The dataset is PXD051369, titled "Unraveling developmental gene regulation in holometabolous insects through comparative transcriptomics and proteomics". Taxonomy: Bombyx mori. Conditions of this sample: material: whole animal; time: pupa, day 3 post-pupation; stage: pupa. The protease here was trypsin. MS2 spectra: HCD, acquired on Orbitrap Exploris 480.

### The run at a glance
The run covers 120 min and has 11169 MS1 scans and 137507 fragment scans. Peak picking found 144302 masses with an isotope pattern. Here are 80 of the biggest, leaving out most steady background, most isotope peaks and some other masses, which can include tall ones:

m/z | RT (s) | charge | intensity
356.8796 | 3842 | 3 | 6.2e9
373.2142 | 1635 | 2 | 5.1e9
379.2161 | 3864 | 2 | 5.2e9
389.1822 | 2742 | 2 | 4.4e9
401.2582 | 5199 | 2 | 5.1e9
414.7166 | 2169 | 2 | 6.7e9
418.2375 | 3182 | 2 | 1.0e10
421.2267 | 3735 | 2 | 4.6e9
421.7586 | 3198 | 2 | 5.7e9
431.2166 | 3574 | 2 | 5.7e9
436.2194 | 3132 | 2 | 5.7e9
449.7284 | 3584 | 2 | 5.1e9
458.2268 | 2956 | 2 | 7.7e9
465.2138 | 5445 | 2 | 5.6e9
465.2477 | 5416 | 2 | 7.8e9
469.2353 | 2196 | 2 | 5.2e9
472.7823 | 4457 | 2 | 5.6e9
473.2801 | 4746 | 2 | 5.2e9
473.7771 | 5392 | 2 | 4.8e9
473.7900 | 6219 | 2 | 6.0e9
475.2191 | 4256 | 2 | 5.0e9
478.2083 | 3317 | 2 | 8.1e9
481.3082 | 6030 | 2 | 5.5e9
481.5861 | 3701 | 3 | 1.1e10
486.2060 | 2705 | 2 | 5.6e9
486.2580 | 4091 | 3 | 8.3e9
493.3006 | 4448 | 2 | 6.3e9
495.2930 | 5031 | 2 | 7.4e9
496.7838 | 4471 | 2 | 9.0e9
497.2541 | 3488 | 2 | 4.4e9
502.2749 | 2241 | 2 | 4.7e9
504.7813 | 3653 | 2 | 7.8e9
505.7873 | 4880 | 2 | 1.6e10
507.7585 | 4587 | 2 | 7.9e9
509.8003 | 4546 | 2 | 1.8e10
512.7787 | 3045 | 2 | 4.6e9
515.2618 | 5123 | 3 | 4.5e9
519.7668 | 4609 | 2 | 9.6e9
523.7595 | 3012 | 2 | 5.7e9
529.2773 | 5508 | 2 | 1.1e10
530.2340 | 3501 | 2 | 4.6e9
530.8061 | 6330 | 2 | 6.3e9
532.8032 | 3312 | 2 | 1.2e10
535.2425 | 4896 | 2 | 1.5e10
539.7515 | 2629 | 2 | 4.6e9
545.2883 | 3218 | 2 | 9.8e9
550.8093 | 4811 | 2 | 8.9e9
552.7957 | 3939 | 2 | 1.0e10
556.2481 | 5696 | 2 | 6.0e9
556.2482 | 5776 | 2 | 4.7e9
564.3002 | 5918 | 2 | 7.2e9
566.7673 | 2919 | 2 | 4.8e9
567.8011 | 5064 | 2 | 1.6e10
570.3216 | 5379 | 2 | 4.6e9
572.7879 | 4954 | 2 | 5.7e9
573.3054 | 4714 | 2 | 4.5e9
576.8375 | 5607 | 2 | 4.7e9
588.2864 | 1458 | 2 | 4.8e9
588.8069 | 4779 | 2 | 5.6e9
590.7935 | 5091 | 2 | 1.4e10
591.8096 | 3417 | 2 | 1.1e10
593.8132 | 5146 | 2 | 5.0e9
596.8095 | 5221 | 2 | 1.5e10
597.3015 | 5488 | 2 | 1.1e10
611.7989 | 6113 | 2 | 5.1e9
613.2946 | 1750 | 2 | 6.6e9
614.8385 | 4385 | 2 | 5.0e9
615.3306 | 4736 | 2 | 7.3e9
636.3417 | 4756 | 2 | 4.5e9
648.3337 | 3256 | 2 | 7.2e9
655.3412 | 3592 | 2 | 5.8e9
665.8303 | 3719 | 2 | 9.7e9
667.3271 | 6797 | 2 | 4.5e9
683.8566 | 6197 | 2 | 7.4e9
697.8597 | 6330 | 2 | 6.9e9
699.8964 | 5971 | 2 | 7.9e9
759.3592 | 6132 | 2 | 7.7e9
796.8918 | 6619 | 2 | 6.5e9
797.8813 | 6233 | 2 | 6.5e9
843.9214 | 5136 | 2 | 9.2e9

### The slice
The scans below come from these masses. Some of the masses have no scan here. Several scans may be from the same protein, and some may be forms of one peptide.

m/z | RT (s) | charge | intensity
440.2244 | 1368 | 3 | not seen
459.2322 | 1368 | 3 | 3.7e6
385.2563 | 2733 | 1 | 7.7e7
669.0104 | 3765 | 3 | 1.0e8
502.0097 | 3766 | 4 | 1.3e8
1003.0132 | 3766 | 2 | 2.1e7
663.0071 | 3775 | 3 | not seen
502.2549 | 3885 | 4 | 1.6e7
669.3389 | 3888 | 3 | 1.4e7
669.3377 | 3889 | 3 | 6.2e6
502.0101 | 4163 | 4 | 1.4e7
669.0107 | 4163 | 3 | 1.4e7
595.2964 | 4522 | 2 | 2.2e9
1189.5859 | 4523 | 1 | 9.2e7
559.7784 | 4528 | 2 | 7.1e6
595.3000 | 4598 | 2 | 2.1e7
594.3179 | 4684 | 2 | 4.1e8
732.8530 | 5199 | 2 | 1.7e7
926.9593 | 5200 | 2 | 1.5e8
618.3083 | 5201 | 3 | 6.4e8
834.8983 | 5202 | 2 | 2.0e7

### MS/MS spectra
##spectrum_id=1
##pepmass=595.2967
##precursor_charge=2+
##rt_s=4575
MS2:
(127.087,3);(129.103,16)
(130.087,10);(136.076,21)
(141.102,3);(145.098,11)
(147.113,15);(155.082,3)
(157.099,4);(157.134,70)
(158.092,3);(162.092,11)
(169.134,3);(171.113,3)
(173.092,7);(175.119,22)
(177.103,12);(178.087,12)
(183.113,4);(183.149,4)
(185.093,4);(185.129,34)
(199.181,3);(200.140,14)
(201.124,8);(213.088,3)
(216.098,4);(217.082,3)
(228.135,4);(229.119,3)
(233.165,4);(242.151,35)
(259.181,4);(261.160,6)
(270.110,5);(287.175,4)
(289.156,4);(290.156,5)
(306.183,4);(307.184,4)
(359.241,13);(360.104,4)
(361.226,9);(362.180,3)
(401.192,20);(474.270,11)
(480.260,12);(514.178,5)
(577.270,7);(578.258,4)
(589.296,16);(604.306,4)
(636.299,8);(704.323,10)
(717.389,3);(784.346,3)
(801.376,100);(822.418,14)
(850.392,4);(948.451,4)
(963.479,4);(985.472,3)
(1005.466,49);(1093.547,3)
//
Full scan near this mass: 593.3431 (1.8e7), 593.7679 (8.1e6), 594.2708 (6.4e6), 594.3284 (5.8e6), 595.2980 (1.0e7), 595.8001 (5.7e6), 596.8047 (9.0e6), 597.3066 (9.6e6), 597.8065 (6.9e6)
Best candidate: AIGFPDDDAIR
Assignment confidence: 0.99
Assignments:
157.134: a2+
158.092: y1-NH3+
171.113: int IG
175.119: y1+
185.093: int PD-CO
185.129: b2+
213.088: int PD
242.151: b3+
359.241: y3+
401.192: y7++
474.270: y4+
514.178: int PDDDA
589.296: y5+
704.323: y6+
784.346: y7-NH3+
801.376: y7+
948.451: y8+
1005.466: y9+

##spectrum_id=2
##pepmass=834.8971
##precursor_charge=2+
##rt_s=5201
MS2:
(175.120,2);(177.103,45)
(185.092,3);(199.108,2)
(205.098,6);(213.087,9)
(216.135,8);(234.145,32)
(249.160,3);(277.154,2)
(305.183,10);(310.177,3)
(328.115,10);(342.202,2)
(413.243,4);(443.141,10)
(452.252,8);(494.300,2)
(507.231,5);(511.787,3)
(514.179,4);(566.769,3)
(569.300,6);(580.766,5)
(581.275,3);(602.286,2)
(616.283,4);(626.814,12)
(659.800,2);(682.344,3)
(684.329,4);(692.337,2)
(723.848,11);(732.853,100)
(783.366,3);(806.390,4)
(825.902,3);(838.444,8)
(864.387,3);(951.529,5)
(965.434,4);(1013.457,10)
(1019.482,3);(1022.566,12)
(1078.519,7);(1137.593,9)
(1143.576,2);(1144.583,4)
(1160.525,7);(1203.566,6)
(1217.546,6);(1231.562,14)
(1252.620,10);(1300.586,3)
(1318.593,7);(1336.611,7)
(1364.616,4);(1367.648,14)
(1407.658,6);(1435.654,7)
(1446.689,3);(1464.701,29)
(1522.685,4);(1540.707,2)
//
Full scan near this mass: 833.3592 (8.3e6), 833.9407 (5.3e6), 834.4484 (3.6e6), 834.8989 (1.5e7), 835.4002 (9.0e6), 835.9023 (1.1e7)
Best candidate: GFPDDDAIRTEFASK
Assignment confidence: 0.99
Assignments:
177.103: a2+
185.092: int PD-CO
205.098: b2+
213.087: int PD
216.135: y2-H2O+
234.145: y2+
305.183: y3+
328.115: int PDD
443.141: int PDDD
452.252: y4+
511.787: y9++
514.179: int PDDDA
569.300: y10++
626.814: y11++
682.344: y6+
684.329: y12++
723.848: y13-H2O++
732.853: y13++
806.390: y14++
838.444: y7+
951.529: y8+
1022.566: y9+
1137.593: y10+
1217.546: b11+
1252.620: y11+
1364.616: b12+
1367.648: y12+
1407.658: a13+
1435.654: b13+
1446.689: y13-H2O+
1464.701: y13+
1522.685: b14+

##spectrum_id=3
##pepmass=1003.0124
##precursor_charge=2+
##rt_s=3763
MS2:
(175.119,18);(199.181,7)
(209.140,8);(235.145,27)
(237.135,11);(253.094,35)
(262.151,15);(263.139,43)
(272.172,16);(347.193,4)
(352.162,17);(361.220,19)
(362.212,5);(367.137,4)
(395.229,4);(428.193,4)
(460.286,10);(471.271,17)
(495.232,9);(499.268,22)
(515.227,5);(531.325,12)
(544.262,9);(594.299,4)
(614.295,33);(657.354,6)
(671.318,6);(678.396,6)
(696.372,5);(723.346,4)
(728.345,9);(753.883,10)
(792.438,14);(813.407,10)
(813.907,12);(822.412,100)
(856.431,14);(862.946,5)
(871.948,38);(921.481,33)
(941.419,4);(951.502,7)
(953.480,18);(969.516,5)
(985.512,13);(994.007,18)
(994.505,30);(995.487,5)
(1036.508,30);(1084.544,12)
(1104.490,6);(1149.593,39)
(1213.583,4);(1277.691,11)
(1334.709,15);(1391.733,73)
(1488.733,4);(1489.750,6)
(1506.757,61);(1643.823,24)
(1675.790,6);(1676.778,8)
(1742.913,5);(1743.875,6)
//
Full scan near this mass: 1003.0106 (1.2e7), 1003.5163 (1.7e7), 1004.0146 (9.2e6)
Best candidate: VYVHDGGKLDENFAVVSR
Assignment confidence: 0.99
Assignments:
175.119: y1+
209.140: int VH-CO
235.145: a2+
237.135: int VH
253.094: int HD
262.151: y2+
263.139: b2+
352.162: int VHD
361.220: y3+
362.212: b3+
367.137: int HDGG
460.286: y4+
471.271: a4+
499.268: b4+
515.227: int YVHD
531.325: y5+
614.295: b5+
671.318: b6+
678.396: y6+
696.372: y13++
728.345: b7+
753.883: y14++
792.438: y7+
813.407: y15-H2O++
813.907: b15-H2O++
822.412: y15++
856.431: b8+
862.946: y16-H2O++
871.948: y16++
921.481: y8+
951.502: b9-H2O+
953.480: y17++
969.516: b9+
994.007: prec-H2O++
994.505: prec-NH3++
1036.508: y9+
1084.544: b10+
1149.593: y10+
1213.583: b11+
1277.691: y11+
1334.709: y12+
1391.733: y13+
1506.757: y14+
1643.823: y15+
1743.875: b16+

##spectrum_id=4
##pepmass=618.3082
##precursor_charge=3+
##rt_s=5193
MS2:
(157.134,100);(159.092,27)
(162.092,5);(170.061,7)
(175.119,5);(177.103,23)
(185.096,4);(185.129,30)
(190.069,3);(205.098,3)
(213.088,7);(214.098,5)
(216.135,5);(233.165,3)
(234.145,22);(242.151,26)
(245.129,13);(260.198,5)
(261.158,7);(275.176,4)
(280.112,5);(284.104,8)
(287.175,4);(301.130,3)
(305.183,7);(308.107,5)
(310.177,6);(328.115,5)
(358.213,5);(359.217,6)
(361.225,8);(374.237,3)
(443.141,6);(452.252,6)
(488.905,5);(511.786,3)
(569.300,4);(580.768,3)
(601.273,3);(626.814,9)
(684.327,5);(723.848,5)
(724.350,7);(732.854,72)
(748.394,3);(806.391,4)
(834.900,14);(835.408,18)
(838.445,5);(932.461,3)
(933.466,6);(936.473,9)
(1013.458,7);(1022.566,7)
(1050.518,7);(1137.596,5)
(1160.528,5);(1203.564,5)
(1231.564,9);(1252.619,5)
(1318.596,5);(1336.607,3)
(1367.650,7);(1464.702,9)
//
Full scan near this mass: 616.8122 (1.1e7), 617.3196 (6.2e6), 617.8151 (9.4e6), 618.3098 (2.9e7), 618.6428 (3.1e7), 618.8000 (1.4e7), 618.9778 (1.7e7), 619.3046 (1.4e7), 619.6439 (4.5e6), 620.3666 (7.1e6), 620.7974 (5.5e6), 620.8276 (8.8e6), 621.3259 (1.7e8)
Relative to scan 2, this peptide measures about 184.12 Da heavier. The two peak together, so the shorter may have broken off the longer in the ion source. Shared peaks include that scan's y10++, y11+, y11++, y12+, y12++, y13+, y13++ and y14++.
Best candidate: AIGFPDDDAIRTEFASK
Assignment confidence: 0.99
Assignments:
157.134: a2+
177.103: int GF-CO
185.129: b2+
205.098: int GF
213.088: int PD
216.135: y2-H2O+
234.145: y2+
242.151: b3+
245.129: int FP
287.175: y3-H2O+
305.183: y3+
328.115: int PDD
443.141: int PDDD
452.252: y4+
511.786: y9++
569.300: y10++
626.814: y11++
684.327: y12++
723.848: y13-H2O++
724.350: y13-H2O++ iso1
732.854: y13++
806.391: y14++
834.900: y15++
835.408: y15++ iso1
838.445: y7+
1022.566: y9+
1137.596: y10+
1252.619: y11+
1367.650: y12+
1464.702: y13+

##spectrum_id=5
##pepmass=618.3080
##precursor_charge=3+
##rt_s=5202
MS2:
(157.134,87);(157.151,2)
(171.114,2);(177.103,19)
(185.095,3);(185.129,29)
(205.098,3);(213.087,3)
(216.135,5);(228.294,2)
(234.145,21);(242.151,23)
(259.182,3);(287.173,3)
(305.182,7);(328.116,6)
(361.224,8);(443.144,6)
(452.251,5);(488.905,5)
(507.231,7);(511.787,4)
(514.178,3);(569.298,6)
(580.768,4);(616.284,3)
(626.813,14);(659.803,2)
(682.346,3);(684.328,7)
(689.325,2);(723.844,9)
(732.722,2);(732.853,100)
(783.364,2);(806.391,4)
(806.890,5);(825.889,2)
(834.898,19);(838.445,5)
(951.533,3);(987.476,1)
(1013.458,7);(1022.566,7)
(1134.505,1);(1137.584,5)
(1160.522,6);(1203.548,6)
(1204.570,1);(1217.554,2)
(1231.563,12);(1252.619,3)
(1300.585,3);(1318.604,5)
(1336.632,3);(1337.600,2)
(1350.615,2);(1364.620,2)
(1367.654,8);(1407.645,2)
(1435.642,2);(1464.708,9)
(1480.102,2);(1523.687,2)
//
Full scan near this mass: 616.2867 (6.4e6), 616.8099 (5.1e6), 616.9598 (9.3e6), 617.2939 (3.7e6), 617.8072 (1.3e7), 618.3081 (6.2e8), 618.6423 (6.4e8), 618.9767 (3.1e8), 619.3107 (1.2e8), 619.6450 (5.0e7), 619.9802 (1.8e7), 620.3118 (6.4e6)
The same precursor as scan 4 and at about the same time. Recurring here: that scan's y11+, y11++, y12+, y12++, y13+, y13++, y14++ and y15++.
Best candidate: AIGFPDDDAIRTEFASK
Assignment confidence: 0.99
Assignments:
157.134: a2+
171.114: int IG
177.103: int GF-CO
185.129: b2+
205.098: int GF
213.087: int PD
216.135: y2-H2O+
234.145: y2+
242.151: b3+
287.173: y3-H2O+
305.182: y3+
328.116: int PDD
443.144: int PDDD
452.251: y4+
511.787: y9++
514.178: int PDDDA
569.298: y10++
626.813: y11++
682.346: y6+
684.328: y12++
723.844: y13-H2O++
732.853: y13++
806.391: y14++
806.890: y14++ iso1
825.889: y15-H2O++
834.898: y15++
838.445: y7+
951.533: y8+
1022.566: y9+
1137.584: y10+
1252.619: y11+
1350.615: y12-NH3+
1367.654: y12+
1464.708: y13+

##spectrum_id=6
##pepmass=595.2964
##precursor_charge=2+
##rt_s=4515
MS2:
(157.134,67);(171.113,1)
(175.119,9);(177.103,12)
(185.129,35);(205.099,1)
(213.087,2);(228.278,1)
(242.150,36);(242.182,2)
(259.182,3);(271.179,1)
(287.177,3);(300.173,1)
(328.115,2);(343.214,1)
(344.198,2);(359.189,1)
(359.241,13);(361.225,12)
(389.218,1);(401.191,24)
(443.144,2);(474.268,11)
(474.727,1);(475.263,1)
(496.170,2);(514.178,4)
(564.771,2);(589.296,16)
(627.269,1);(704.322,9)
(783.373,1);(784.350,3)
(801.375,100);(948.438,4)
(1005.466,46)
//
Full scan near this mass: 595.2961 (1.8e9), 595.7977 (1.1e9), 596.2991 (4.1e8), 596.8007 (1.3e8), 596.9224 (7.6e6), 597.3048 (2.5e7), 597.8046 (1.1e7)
Same precursor as scan 1. Recurring here: that scan's y3+, y4+, y5+, y6+, y7+, y7++, y8+ and y9+.
Best candidate: AIGFPDDDAIR
Assignment confidence: 0.99
Assignments:
157.134: a2+
171.113: int IG
175.119: y1+
177.103: int GF-CO
185.129: b2+
205.099: int GF
213.087: int PD
242.150: b3+
271.179: y2-NH3+
328.115: int PDD
359.241: y3+
361.225: a4+
389.218: b4+
401.191: y7++
443.144: int PDDD
474.268: y4+
474.727: y8++
514.178: int PDDDA
589.296: y5+
704.322: y6+
784.350: y7-NH3+
801.375: y7+
948.438: y8+
1005.466: y9+

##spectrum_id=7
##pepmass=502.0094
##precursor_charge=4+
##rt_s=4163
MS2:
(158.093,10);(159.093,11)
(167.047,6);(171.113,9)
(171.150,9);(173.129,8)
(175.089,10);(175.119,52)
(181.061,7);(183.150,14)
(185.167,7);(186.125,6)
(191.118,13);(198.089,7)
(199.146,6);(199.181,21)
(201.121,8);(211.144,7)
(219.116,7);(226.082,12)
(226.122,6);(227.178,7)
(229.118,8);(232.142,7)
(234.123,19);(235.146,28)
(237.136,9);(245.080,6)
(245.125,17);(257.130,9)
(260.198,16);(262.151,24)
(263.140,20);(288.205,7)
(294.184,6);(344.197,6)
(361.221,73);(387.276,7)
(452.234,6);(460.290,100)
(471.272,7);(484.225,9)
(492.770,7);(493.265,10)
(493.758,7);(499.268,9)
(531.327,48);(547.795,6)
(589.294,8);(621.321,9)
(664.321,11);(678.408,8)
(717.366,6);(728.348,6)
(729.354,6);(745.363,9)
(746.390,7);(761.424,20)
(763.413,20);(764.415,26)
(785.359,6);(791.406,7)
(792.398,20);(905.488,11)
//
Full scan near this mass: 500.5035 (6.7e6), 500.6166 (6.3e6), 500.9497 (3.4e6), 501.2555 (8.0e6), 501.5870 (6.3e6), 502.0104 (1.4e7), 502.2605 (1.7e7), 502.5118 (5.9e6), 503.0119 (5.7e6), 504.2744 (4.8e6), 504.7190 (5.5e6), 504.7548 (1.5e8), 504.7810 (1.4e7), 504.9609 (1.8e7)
Same neutral mass as scan 3, in a different charge state, but 7 min later. Shared peaks include scan 3's b2+, b4+, y1+, y2+, y3+, y4+ and y5+.
Best candidate: VYVHDGGKLDENFAVVSR
Assignment confidence: 0.99
Assignments:
158.093: y1-NH3+
171.113: int AV
171.150: int VV-CO
175.119: y1+
186.125: int GK
191.118: int FA-CO
199.146: int VV
219.116: int FA
229.118: int LD
235.146: a2+
237.136: int VH
245.080: int DE
262.151: y2+
263.140: b2+
344.197: b3-H2O+
361.221: y3+
460.290: y4+
471.272: a4+
499.268: b4+
531.327: y5+
664.321: b12++

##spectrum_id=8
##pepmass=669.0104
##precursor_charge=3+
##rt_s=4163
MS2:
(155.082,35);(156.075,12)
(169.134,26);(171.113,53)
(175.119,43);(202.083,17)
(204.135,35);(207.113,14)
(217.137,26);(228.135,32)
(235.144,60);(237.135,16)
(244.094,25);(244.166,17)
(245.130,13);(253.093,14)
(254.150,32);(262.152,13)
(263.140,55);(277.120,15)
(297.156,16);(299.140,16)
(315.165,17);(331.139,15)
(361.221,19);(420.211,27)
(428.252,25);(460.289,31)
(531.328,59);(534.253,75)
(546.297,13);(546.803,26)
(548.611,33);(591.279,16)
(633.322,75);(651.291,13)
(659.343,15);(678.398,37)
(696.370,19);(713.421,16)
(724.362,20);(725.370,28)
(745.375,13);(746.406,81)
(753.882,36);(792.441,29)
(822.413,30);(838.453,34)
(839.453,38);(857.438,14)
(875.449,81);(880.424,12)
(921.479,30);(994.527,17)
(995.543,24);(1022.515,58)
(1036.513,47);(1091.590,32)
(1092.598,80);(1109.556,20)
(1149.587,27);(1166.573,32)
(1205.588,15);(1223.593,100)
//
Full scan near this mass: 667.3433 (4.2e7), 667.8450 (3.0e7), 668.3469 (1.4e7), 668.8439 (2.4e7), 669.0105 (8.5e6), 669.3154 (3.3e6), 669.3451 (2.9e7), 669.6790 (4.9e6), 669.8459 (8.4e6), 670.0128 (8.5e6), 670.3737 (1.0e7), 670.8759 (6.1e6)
Same neutral mass as scan 3, at another charge, but 7 min later. Recurring here: that scan's y6+, y7+, y8+, y9+, y10+, y13++, y14++ and y15++.
Best candidate: VYVHDGGKLDENFAVVSR
Assignment confidence: 0.99
Assignments:
175.119: y1+
235.144: a2+
245.130: b2-H2O+
262.152: y2+
263.140: b2+
361.221: y3+
420.211: b8-NH3++
460.289: y4+
531.328: y5+
548.611: y15+++
659.343: y12-NH3++
678.398: y6+
696.370: y13++
745.375: y14-NH3++
753.882: y14++
792.441: y7+
822.413: y15++
921.479: y8+
1036.513: y9+
1149.587: y10+
Another precursor seems to contribute: IGGSFELVNSEGK (2+), giving b2+ 171.113, y2+ 204.135, b3+ 228.135, b4+ 315.165, y5+ 534.253, b6+ 591.279, y6+ 633.322, y7+ 746.406, y8+ 875.449, y9+ 1022.515, y10+ 1109.556, y11+ 1166.573, y12+ 1223.593

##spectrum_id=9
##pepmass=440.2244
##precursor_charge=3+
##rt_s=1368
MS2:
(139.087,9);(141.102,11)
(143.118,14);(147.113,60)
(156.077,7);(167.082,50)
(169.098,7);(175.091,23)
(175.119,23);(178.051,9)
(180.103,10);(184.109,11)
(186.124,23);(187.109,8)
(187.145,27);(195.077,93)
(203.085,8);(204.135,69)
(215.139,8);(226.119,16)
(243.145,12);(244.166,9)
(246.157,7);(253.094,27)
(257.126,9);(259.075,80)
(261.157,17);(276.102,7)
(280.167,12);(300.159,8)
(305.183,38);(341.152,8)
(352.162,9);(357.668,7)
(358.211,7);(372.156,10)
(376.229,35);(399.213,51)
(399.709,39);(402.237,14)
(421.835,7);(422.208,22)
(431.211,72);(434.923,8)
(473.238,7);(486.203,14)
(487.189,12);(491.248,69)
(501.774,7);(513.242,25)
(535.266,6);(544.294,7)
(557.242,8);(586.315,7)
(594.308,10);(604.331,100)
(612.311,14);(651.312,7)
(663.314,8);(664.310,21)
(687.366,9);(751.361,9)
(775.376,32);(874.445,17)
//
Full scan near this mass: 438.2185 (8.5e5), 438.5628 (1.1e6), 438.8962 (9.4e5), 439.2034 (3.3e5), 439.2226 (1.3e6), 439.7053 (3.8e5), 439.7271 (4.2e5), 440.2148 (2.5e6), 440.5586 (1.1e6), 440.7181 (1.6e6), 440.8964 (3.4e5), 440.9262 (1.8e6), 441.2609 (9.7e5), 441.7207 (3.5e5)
Best candidate: MANKVYVHDGGK
Assignment confidence: 0.99
Assignments:
147.113: y1+
175.091: a2+
186.124: y2-H2O+
187.109: y2-NH3+
203.085: b2+
204.135: y2+
243.145: y3-H2O+
257.126: y5++
261.157: y3+
352.162: int VHD
501.774: y9++
513.242: y5+
544.294: b5+
594.308: y11++
612.311: y6+
775.376: y7+
874.445: y8+

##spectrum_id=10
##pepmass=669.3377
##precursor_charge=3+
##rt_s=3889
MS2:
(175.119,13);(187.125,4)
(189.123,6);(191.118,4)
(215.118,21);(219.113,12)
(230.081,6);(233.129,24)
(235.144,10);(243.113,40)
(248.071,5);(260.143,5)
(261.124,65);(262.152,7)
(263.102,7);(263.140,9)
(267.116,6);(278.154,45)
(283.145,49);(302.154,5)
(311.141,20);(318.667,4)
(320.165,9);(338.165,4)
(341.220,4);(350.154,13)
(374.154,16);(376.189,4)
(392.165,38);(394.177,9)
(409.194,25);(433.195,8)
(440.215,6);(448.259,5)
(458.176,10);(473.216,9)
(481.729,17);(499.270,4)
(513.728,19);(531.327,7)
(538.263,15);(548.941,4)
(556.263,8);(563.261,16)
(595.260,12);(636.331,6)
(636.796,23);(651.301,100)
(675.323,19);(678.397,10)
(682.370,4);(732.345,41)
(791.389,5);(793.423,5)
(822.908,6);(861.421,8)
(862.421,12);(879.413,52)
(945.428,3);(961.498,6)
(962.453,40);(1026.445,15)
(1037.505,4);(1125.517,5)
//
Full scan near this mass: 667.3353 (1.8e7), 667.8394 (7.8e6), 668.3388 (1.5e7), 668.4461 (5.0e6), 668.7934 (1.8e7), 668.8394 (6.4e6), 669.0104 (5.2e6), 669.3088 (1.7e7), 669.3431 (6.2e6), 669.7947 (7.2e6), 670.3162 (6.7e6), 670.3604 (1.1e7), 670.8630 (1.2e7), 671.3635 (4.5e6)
Compared with scan 3, this peptide measures about 0.98 Da heavier. Recurring here: that scan's b2+, b4+, y1+, y2+, y5+ and y6+. Moved by the same mass, divided by the ion's charge: that scan's y7+ to 793.423, y9+ to 1037.505, y15++ to 822.908.
Best candidate: VYVHDGGKLDEN(deam)FAVVSR
Assignment confidence: 0.90
Assignments:
175.119: y1+
235.144: a2+
262.152: y2+
263.140: b2+
499.270: b4+
531.327: y5+
548.941: y15+++
678.397: y6+
793.423: y7+
822.908: y15++
1037.505: y9+

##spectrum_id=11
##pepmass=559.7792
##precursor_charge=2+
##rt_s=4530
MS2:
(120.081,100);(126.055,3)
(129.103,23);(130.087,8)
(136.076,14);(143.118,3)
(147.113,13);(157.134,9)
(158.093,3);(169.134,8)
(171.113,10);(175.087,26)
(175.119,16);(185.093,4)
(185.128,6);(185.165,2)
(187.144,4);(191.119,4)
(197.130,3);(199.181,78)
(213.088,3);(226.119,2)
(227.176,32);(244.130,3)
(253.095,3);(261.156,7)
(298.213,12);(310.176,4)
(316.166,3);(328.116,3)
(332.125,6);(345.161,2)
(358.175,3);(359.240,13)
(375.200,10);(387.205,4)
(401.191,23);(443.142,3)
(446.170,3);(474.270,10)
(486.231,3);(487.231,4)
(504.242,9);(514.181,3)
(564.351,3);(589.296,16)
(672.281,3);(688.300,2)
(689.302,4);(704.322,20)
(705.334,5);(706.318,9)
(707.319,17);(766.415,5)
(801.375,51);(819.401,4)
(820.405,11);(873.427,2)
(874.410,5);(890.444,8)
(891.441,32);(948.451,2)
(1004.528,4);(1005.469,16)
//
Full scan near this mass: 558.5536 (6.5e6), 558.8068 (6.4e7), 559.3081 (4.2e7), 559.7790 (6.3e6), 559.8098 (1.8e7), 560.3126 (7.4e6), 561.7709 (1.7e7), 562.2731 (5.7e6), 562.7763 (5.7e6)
Compared with scan 6, this peptide measures about 71.03 Da lighter. Shared peaks include that scan's y3+, y4+, y5+, y6+, y7+, y7++, y8+ and y9+. Shifted by that mass: that scan's b3+ to 171.113 (b2+ here).
Best candidate: IGFPDDDAIR
Assignment confidence: 0.99
Assignments:
120.081: F immonium
143.118: a2+
158.093: y1-NH3+
171.113: b2+
175.119: y1+
328.116: int PDD
359.240: y3+
401.191: y7++
443.142: int PDDD
474.270: y4+
514.181: int PDDDA
589.296: y5+
704.322: y6+
801.375: y7+
948.451: y8+
1005.469: y9+

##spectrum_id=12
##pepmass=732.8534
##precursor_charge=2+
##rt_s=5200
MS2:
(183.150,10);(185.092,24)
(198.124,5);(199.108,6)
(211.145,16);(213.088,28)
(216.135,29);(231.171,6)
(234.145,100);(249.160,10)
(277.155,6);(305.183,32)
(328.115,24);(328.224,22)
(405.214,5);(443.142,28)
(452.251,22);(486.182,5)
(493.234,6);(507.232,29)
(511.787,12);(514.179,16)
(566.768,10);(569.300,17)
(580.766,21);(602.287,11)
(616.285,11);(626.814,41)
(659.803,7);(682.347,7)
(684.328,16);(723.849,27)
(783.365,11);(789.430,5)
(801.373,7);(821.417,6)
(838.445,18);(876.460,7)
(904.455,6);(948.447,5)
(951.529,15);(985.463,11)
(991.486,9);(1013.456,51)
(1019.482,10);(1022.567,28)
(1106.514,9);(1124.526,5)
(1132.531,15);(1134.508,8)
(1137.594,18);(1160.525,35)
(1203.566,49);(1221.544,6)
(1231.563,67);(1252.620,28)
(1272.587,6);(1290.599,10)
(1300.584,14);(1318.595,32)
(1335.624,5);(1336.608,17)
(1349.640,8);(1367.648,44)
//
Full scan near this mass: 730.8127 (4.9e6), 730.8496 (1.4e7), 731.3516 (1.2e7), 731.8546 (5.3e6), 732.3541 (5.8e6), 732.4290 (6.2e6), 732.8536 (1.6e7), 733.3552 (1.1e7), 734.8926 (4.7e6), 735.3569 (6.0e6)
Against scan 2, this peptide measures about 204.09 Da lighter. The peaks in common include that scan's y9+, y9++, y10+, y10++, y11+, y11++, y12+ and y12++. Shifted by that mass: scan 2's b11+ to 1013.456 (b9+ here), b12+ to 1160.525 (b10+ here), b13+ to 1231.563 (b11+ here), b14+ to 1318.595 (b12+ here).
Best candidate: PDDDAIRTEFASK
Assignment confidence: 0.99
Assignments:
185.092: a2+
213.088: b2+
216.135: y2-H2O+
234.145: y2+
305.183: y3+
328.115: b3+
443.142: b4+
452.251: y4+
486.182: a5+
507.232: b9++
511.787: y9++
514.179: b5+
569.300: y10++
580.766: b10++
616.285: b11++
626.814: y11++
659.803: b12++
682.347: y6+
684.328: y12++
723.849: prec-H2O++
783.365: b7+
821.417: y7-NH3+
838.445: y7+
951.529: y8+
985.463: a9+
1013.456: b9+
1022.567: y9+
1132.531: a10+
1137.594: y10+
1160.525: b10+
1203.566: a11+
1231.563: b11+
1252.620: y11+
1290.599: a12+
1300.584: b12-H2O+
1318.595: b12+
1349.640: y12-H2O+
1367.648: y12+

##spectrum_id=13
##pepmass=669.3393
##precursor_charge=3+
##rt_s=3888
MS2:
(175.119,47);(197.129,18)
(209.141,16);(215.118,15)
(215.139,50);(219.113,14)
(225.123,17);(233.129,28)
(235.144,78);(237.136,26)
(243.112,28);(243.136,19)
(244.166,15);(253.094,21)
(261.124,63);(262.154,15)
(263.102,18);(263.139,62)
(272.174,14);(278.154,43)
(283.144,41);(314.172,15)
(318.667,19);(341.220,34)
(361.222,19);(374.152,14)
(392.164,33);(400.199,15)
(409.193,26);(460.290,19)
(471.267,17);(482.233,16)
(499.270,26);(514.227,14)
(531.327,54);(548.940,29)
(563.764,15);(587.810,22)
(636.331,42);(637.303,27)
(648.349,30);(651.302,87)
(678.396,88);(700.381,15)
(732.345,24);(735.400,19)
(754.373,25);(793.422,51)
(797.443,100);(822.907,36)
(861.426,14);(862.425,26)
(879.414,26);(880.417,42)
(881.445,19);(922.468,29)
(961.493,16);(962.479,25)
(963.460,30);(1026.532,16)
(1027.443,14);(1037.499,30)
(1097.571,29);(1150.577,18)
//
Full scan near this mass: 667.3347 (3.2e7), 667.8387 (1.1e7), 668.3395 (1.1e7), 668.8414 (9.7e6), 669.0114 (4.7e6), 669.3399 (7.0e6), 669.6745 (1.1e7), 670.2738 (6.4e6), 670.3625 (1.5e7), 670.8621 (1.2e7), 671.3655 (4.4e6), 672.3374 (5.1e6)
The same precursor as scan 10 and at about the same time. The peaks in common include that scan's y1+, y2+, y5+, y6+, y7+, y9+, y15++ and y15+++.
Best candidate: VYVHDGGKLDEN(deam)FAVVSR
Assignment confidence: 0.99
Assignments:
175.119: y1+
235.144: a2+
262.154: y2+
263.139: b2+
361.222: y3+
400.199: int YVH
460.290: y4+
499.270: b4+
531.327: y5+
548.940: y15+++
678.396: y6+
754.373: y14++
793.422: y7+
822.907: y15++
922.468: y8+
1037.499: y9+
1150.577: y10+

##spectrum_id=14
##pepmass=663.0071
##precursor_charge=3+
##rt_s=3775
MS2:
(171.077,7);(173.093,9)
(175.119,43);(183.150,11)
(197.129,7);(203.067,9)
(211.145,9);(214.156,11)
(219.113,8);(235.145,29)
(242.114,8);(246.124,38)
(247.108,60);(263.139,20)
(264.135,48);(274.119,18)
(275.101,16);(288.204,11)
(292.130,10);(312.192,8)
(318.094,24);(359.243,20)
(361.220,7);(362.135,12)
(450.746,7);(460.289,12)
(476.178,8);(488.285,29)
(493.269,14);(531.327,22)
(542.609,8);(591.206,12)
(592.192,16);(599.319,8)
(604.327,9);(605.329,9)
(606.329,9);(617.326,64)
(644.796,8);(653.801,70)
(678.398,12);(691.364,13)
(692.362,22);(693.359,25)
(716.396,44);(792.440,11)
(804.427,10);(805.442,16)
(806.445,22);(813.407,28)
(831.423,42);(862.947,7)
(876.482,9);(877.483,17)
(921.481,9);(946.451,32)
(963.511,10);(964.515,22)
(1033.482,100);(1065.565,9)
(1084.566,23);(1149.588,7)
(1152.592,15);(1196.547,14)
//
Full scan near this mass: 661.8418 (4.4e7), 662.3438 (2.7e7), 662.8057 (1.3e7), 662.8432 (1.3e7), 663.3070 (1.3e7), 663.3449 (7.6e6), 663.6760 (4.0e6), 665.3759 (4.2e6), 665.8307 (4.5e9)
Against scan 7, the neutral mass is about 18.01 Da lighter. Shared peaks include that scan's b2+, y1+, y3+, y4+ and y5+.
Best candidate: VYVHD(-h2o)GGKLDENFAVVSR
Assignment confidence: 0.75
Next best: VYVHDGGKLD(-h2o)ENFAVVSR (prob. 0.10)
Positional isomers that this scan does not fully resolve.
Assignments (top candidate):
175.119: y1+
235.145: a2+
263.139: b2+
361.220: y3+
460.289: y4+
531.327: y5+
542.609: y15+++
678.398: y6+
792.440: y7+
813.407: y15++
862.947: y16++
921.481: y8+
1149.588: y10+

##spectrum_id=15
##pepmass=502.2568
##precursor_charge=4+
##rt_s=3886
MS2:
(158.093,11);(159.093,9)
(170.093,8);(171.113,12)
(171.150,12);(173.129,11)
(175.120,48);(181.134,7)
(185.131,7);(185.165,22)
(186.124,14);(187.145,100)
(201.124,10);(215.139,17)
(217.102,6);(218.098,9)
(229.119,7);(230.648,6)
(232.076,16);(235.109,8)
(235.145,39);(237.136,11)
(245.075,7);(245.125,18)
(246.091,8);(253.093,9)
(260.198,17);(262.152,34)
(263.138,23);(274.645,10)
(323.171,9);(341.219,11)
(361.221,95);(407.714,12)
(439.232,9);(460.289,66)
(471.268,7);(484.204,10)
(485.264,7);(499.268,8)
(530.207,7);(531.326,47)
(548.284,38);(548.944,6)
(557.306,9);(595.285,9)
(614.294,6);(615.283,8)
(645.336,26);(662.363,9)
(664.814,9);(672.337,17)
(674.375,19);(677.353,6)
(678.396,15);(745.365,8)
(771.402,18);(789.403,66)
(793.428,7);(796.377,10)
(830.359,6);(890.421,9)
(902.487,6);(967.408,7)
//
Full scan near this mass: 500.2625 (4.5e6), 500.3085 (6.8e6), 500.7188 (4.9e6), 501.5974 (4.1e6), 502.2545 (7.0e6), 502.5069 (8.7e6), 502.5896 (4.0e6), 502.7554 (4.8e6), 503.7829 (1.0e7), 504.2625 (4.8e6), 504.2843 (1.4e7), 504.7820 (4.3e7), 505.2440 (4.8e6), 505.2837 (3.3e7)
The same neutral mass as scan 13, in a different charge state and at about the same time. Recurring here: scan 13's y1+, y2+, y3+, y4+, y5+, y6+, y7+ and y15+++.
Best candidate: VYVHDGGKLDEN(deam)FAVVSR
Assignment confidence: 0.95
Assignments:
158.093: y1-NH3+
171.113: int AV
175.120: y1+
186.124: int GK
201.124: int LD-CO
229.119: int LD
230.648: y4++
235.145: a2+
237.136: int VH
245.075: int DE
253.093: int HD
262.152: y2+
263.138: b2+
361.221: y3+
460.289: y4+
485.264: b9++
499.268: b4+
531.326: y5+
548.944: y15+++
614.294: b5+
664.814: b12++
678.396: y6+
745.365: y14-H2O++
793.428: y7+

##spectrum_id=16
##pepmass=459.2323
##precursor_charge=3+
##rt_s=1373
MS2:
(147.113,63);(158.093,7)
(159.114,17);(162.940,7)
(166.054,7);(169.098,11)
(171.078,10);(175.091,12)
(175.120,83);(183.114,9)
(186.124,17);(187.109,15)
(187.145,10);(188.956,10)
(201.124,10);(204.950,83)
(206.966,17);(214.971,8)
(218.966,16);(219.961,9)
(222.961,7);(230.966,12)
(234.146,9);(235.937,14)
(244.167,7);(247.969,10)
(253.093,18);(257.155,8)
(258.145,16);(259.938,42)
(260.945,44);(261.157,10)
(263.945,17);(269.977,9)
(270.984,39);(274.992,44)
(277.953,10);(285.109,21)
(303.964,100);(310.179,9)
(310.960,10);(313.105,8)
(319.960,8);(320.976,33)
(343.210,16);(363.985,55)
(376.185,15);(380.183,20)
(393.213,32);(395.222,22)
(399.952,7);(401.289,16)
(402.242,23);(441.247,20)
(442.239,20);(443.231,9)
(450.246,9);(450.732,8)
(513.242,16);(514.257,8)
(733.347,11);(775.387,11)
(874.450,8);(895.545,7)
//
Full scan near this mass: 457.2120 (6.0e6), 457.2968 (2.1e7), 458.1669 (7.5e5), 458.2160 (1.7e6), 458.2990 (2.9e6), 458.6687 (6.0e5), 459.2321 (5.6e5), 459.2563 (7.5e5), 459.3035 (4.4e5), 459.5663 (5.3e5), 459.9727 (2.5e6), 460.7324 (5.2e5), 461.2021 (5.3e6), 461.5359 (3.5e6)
Best candidate: (cam)-MANKVYVHDGGK
Assignment confidence: 0.20
Next best: MANK(cam)VYVHDGGK (prob. 0.20)
Positional isomers that this scan does not fully resolve.
Assignments (top candidate):
147.113: y1+
186.124: y2-H2O+
187.109: y2-NH3+
261.157: y3+
376.185: y4+
513.242: y5+
775.387: y7+
874.450: y8+

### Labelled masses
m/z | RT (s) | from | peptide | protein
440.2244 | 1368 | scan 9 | MANKVYVHDGGK | Antichymotrypsin-2 (P80034)
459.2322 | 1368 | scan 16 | (cam)-MANKVYVHDGGK (only a guess) | Antichymotrypsin-2 (P80034), if the peptide is right
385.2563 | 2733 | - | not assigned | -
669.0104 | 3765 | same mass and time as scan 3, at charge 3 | VYVHDGGKLDENFAVVSR | Antichymotrypsin-2 (P80034)
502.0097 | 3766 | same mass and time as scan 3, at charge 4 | VYVHDGGKLDENFAVVSR | Antichymotrypsin-2 (P80034)
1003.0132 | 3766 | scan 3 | VYVHDGGKLDENFAVVSR | Antichymotrypsin-2 (P80034)
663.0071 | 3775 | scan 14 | VYVHD(-h2o)GGKLDENFAVVSR (site uncertain) | Antichymotrypsin-2 (P80034)
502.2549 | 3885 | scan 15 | VYVHDGGKLDEN(deam)FAVVSR | Antichymotrypsin-2 (P80034)
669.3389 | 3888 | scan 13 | VYVHDGGKLDEN(deam)FAVVSR | Antichymotrypsin-2 (P80034)
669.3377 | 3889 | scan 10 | VYVHDGGKLDEN(deam)FAVVSR | Antichymotrypsin-2 (P80034)
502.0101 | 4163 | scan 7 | VYVHDGGKLDENFAVVSR | Antichymotrypsin-2 (P80034)
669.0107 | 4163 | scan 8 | VYVHDGGKLDENFAVVSR | Antichymotrypsin-2 (P80034)
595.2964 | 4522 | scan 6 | AIGFPDDDAIR | Antichymotrypsin-2 (P80034)
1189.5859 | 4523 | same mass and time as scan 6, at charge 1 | AIGFPDDDAIR | Antichymotrypsin-2 (P80034)
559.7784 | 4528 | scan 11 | IGFPDDDAIR | Antichymotrypsin-2 (P80034)
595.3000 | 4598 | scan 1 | AIGFPDDDAIR | Antichymotrypsin-2 (P80034)
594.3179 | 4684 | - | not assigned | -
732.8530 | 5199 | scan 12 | PDDDAIRTEFASK | Antichymotrypsin-2 (P80034)
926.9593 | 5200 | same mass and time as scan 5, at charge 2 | AIGFPDDDAIRTEFASK | Antichymotrypsin-2 (P80034)
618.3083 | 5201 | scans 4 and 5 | AIGFPDDDAIRTEFASK | Antichymotrypsin-2 (P80034)
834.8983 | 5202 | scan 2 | GFPDDDAIRTEFASK | Antichymotrypsin-2 (P80034)

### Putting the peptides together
- Scans 1, 2, 3, 4, 5, 6, 7, 8, 9, 10, 11, 12, 13, 14 and 15: 7 peptides of Antichymotrypsin-2 (P80034). These scans cover residues 62-78 and 92-113 of its 375 residues. Scan 16 may belong here too.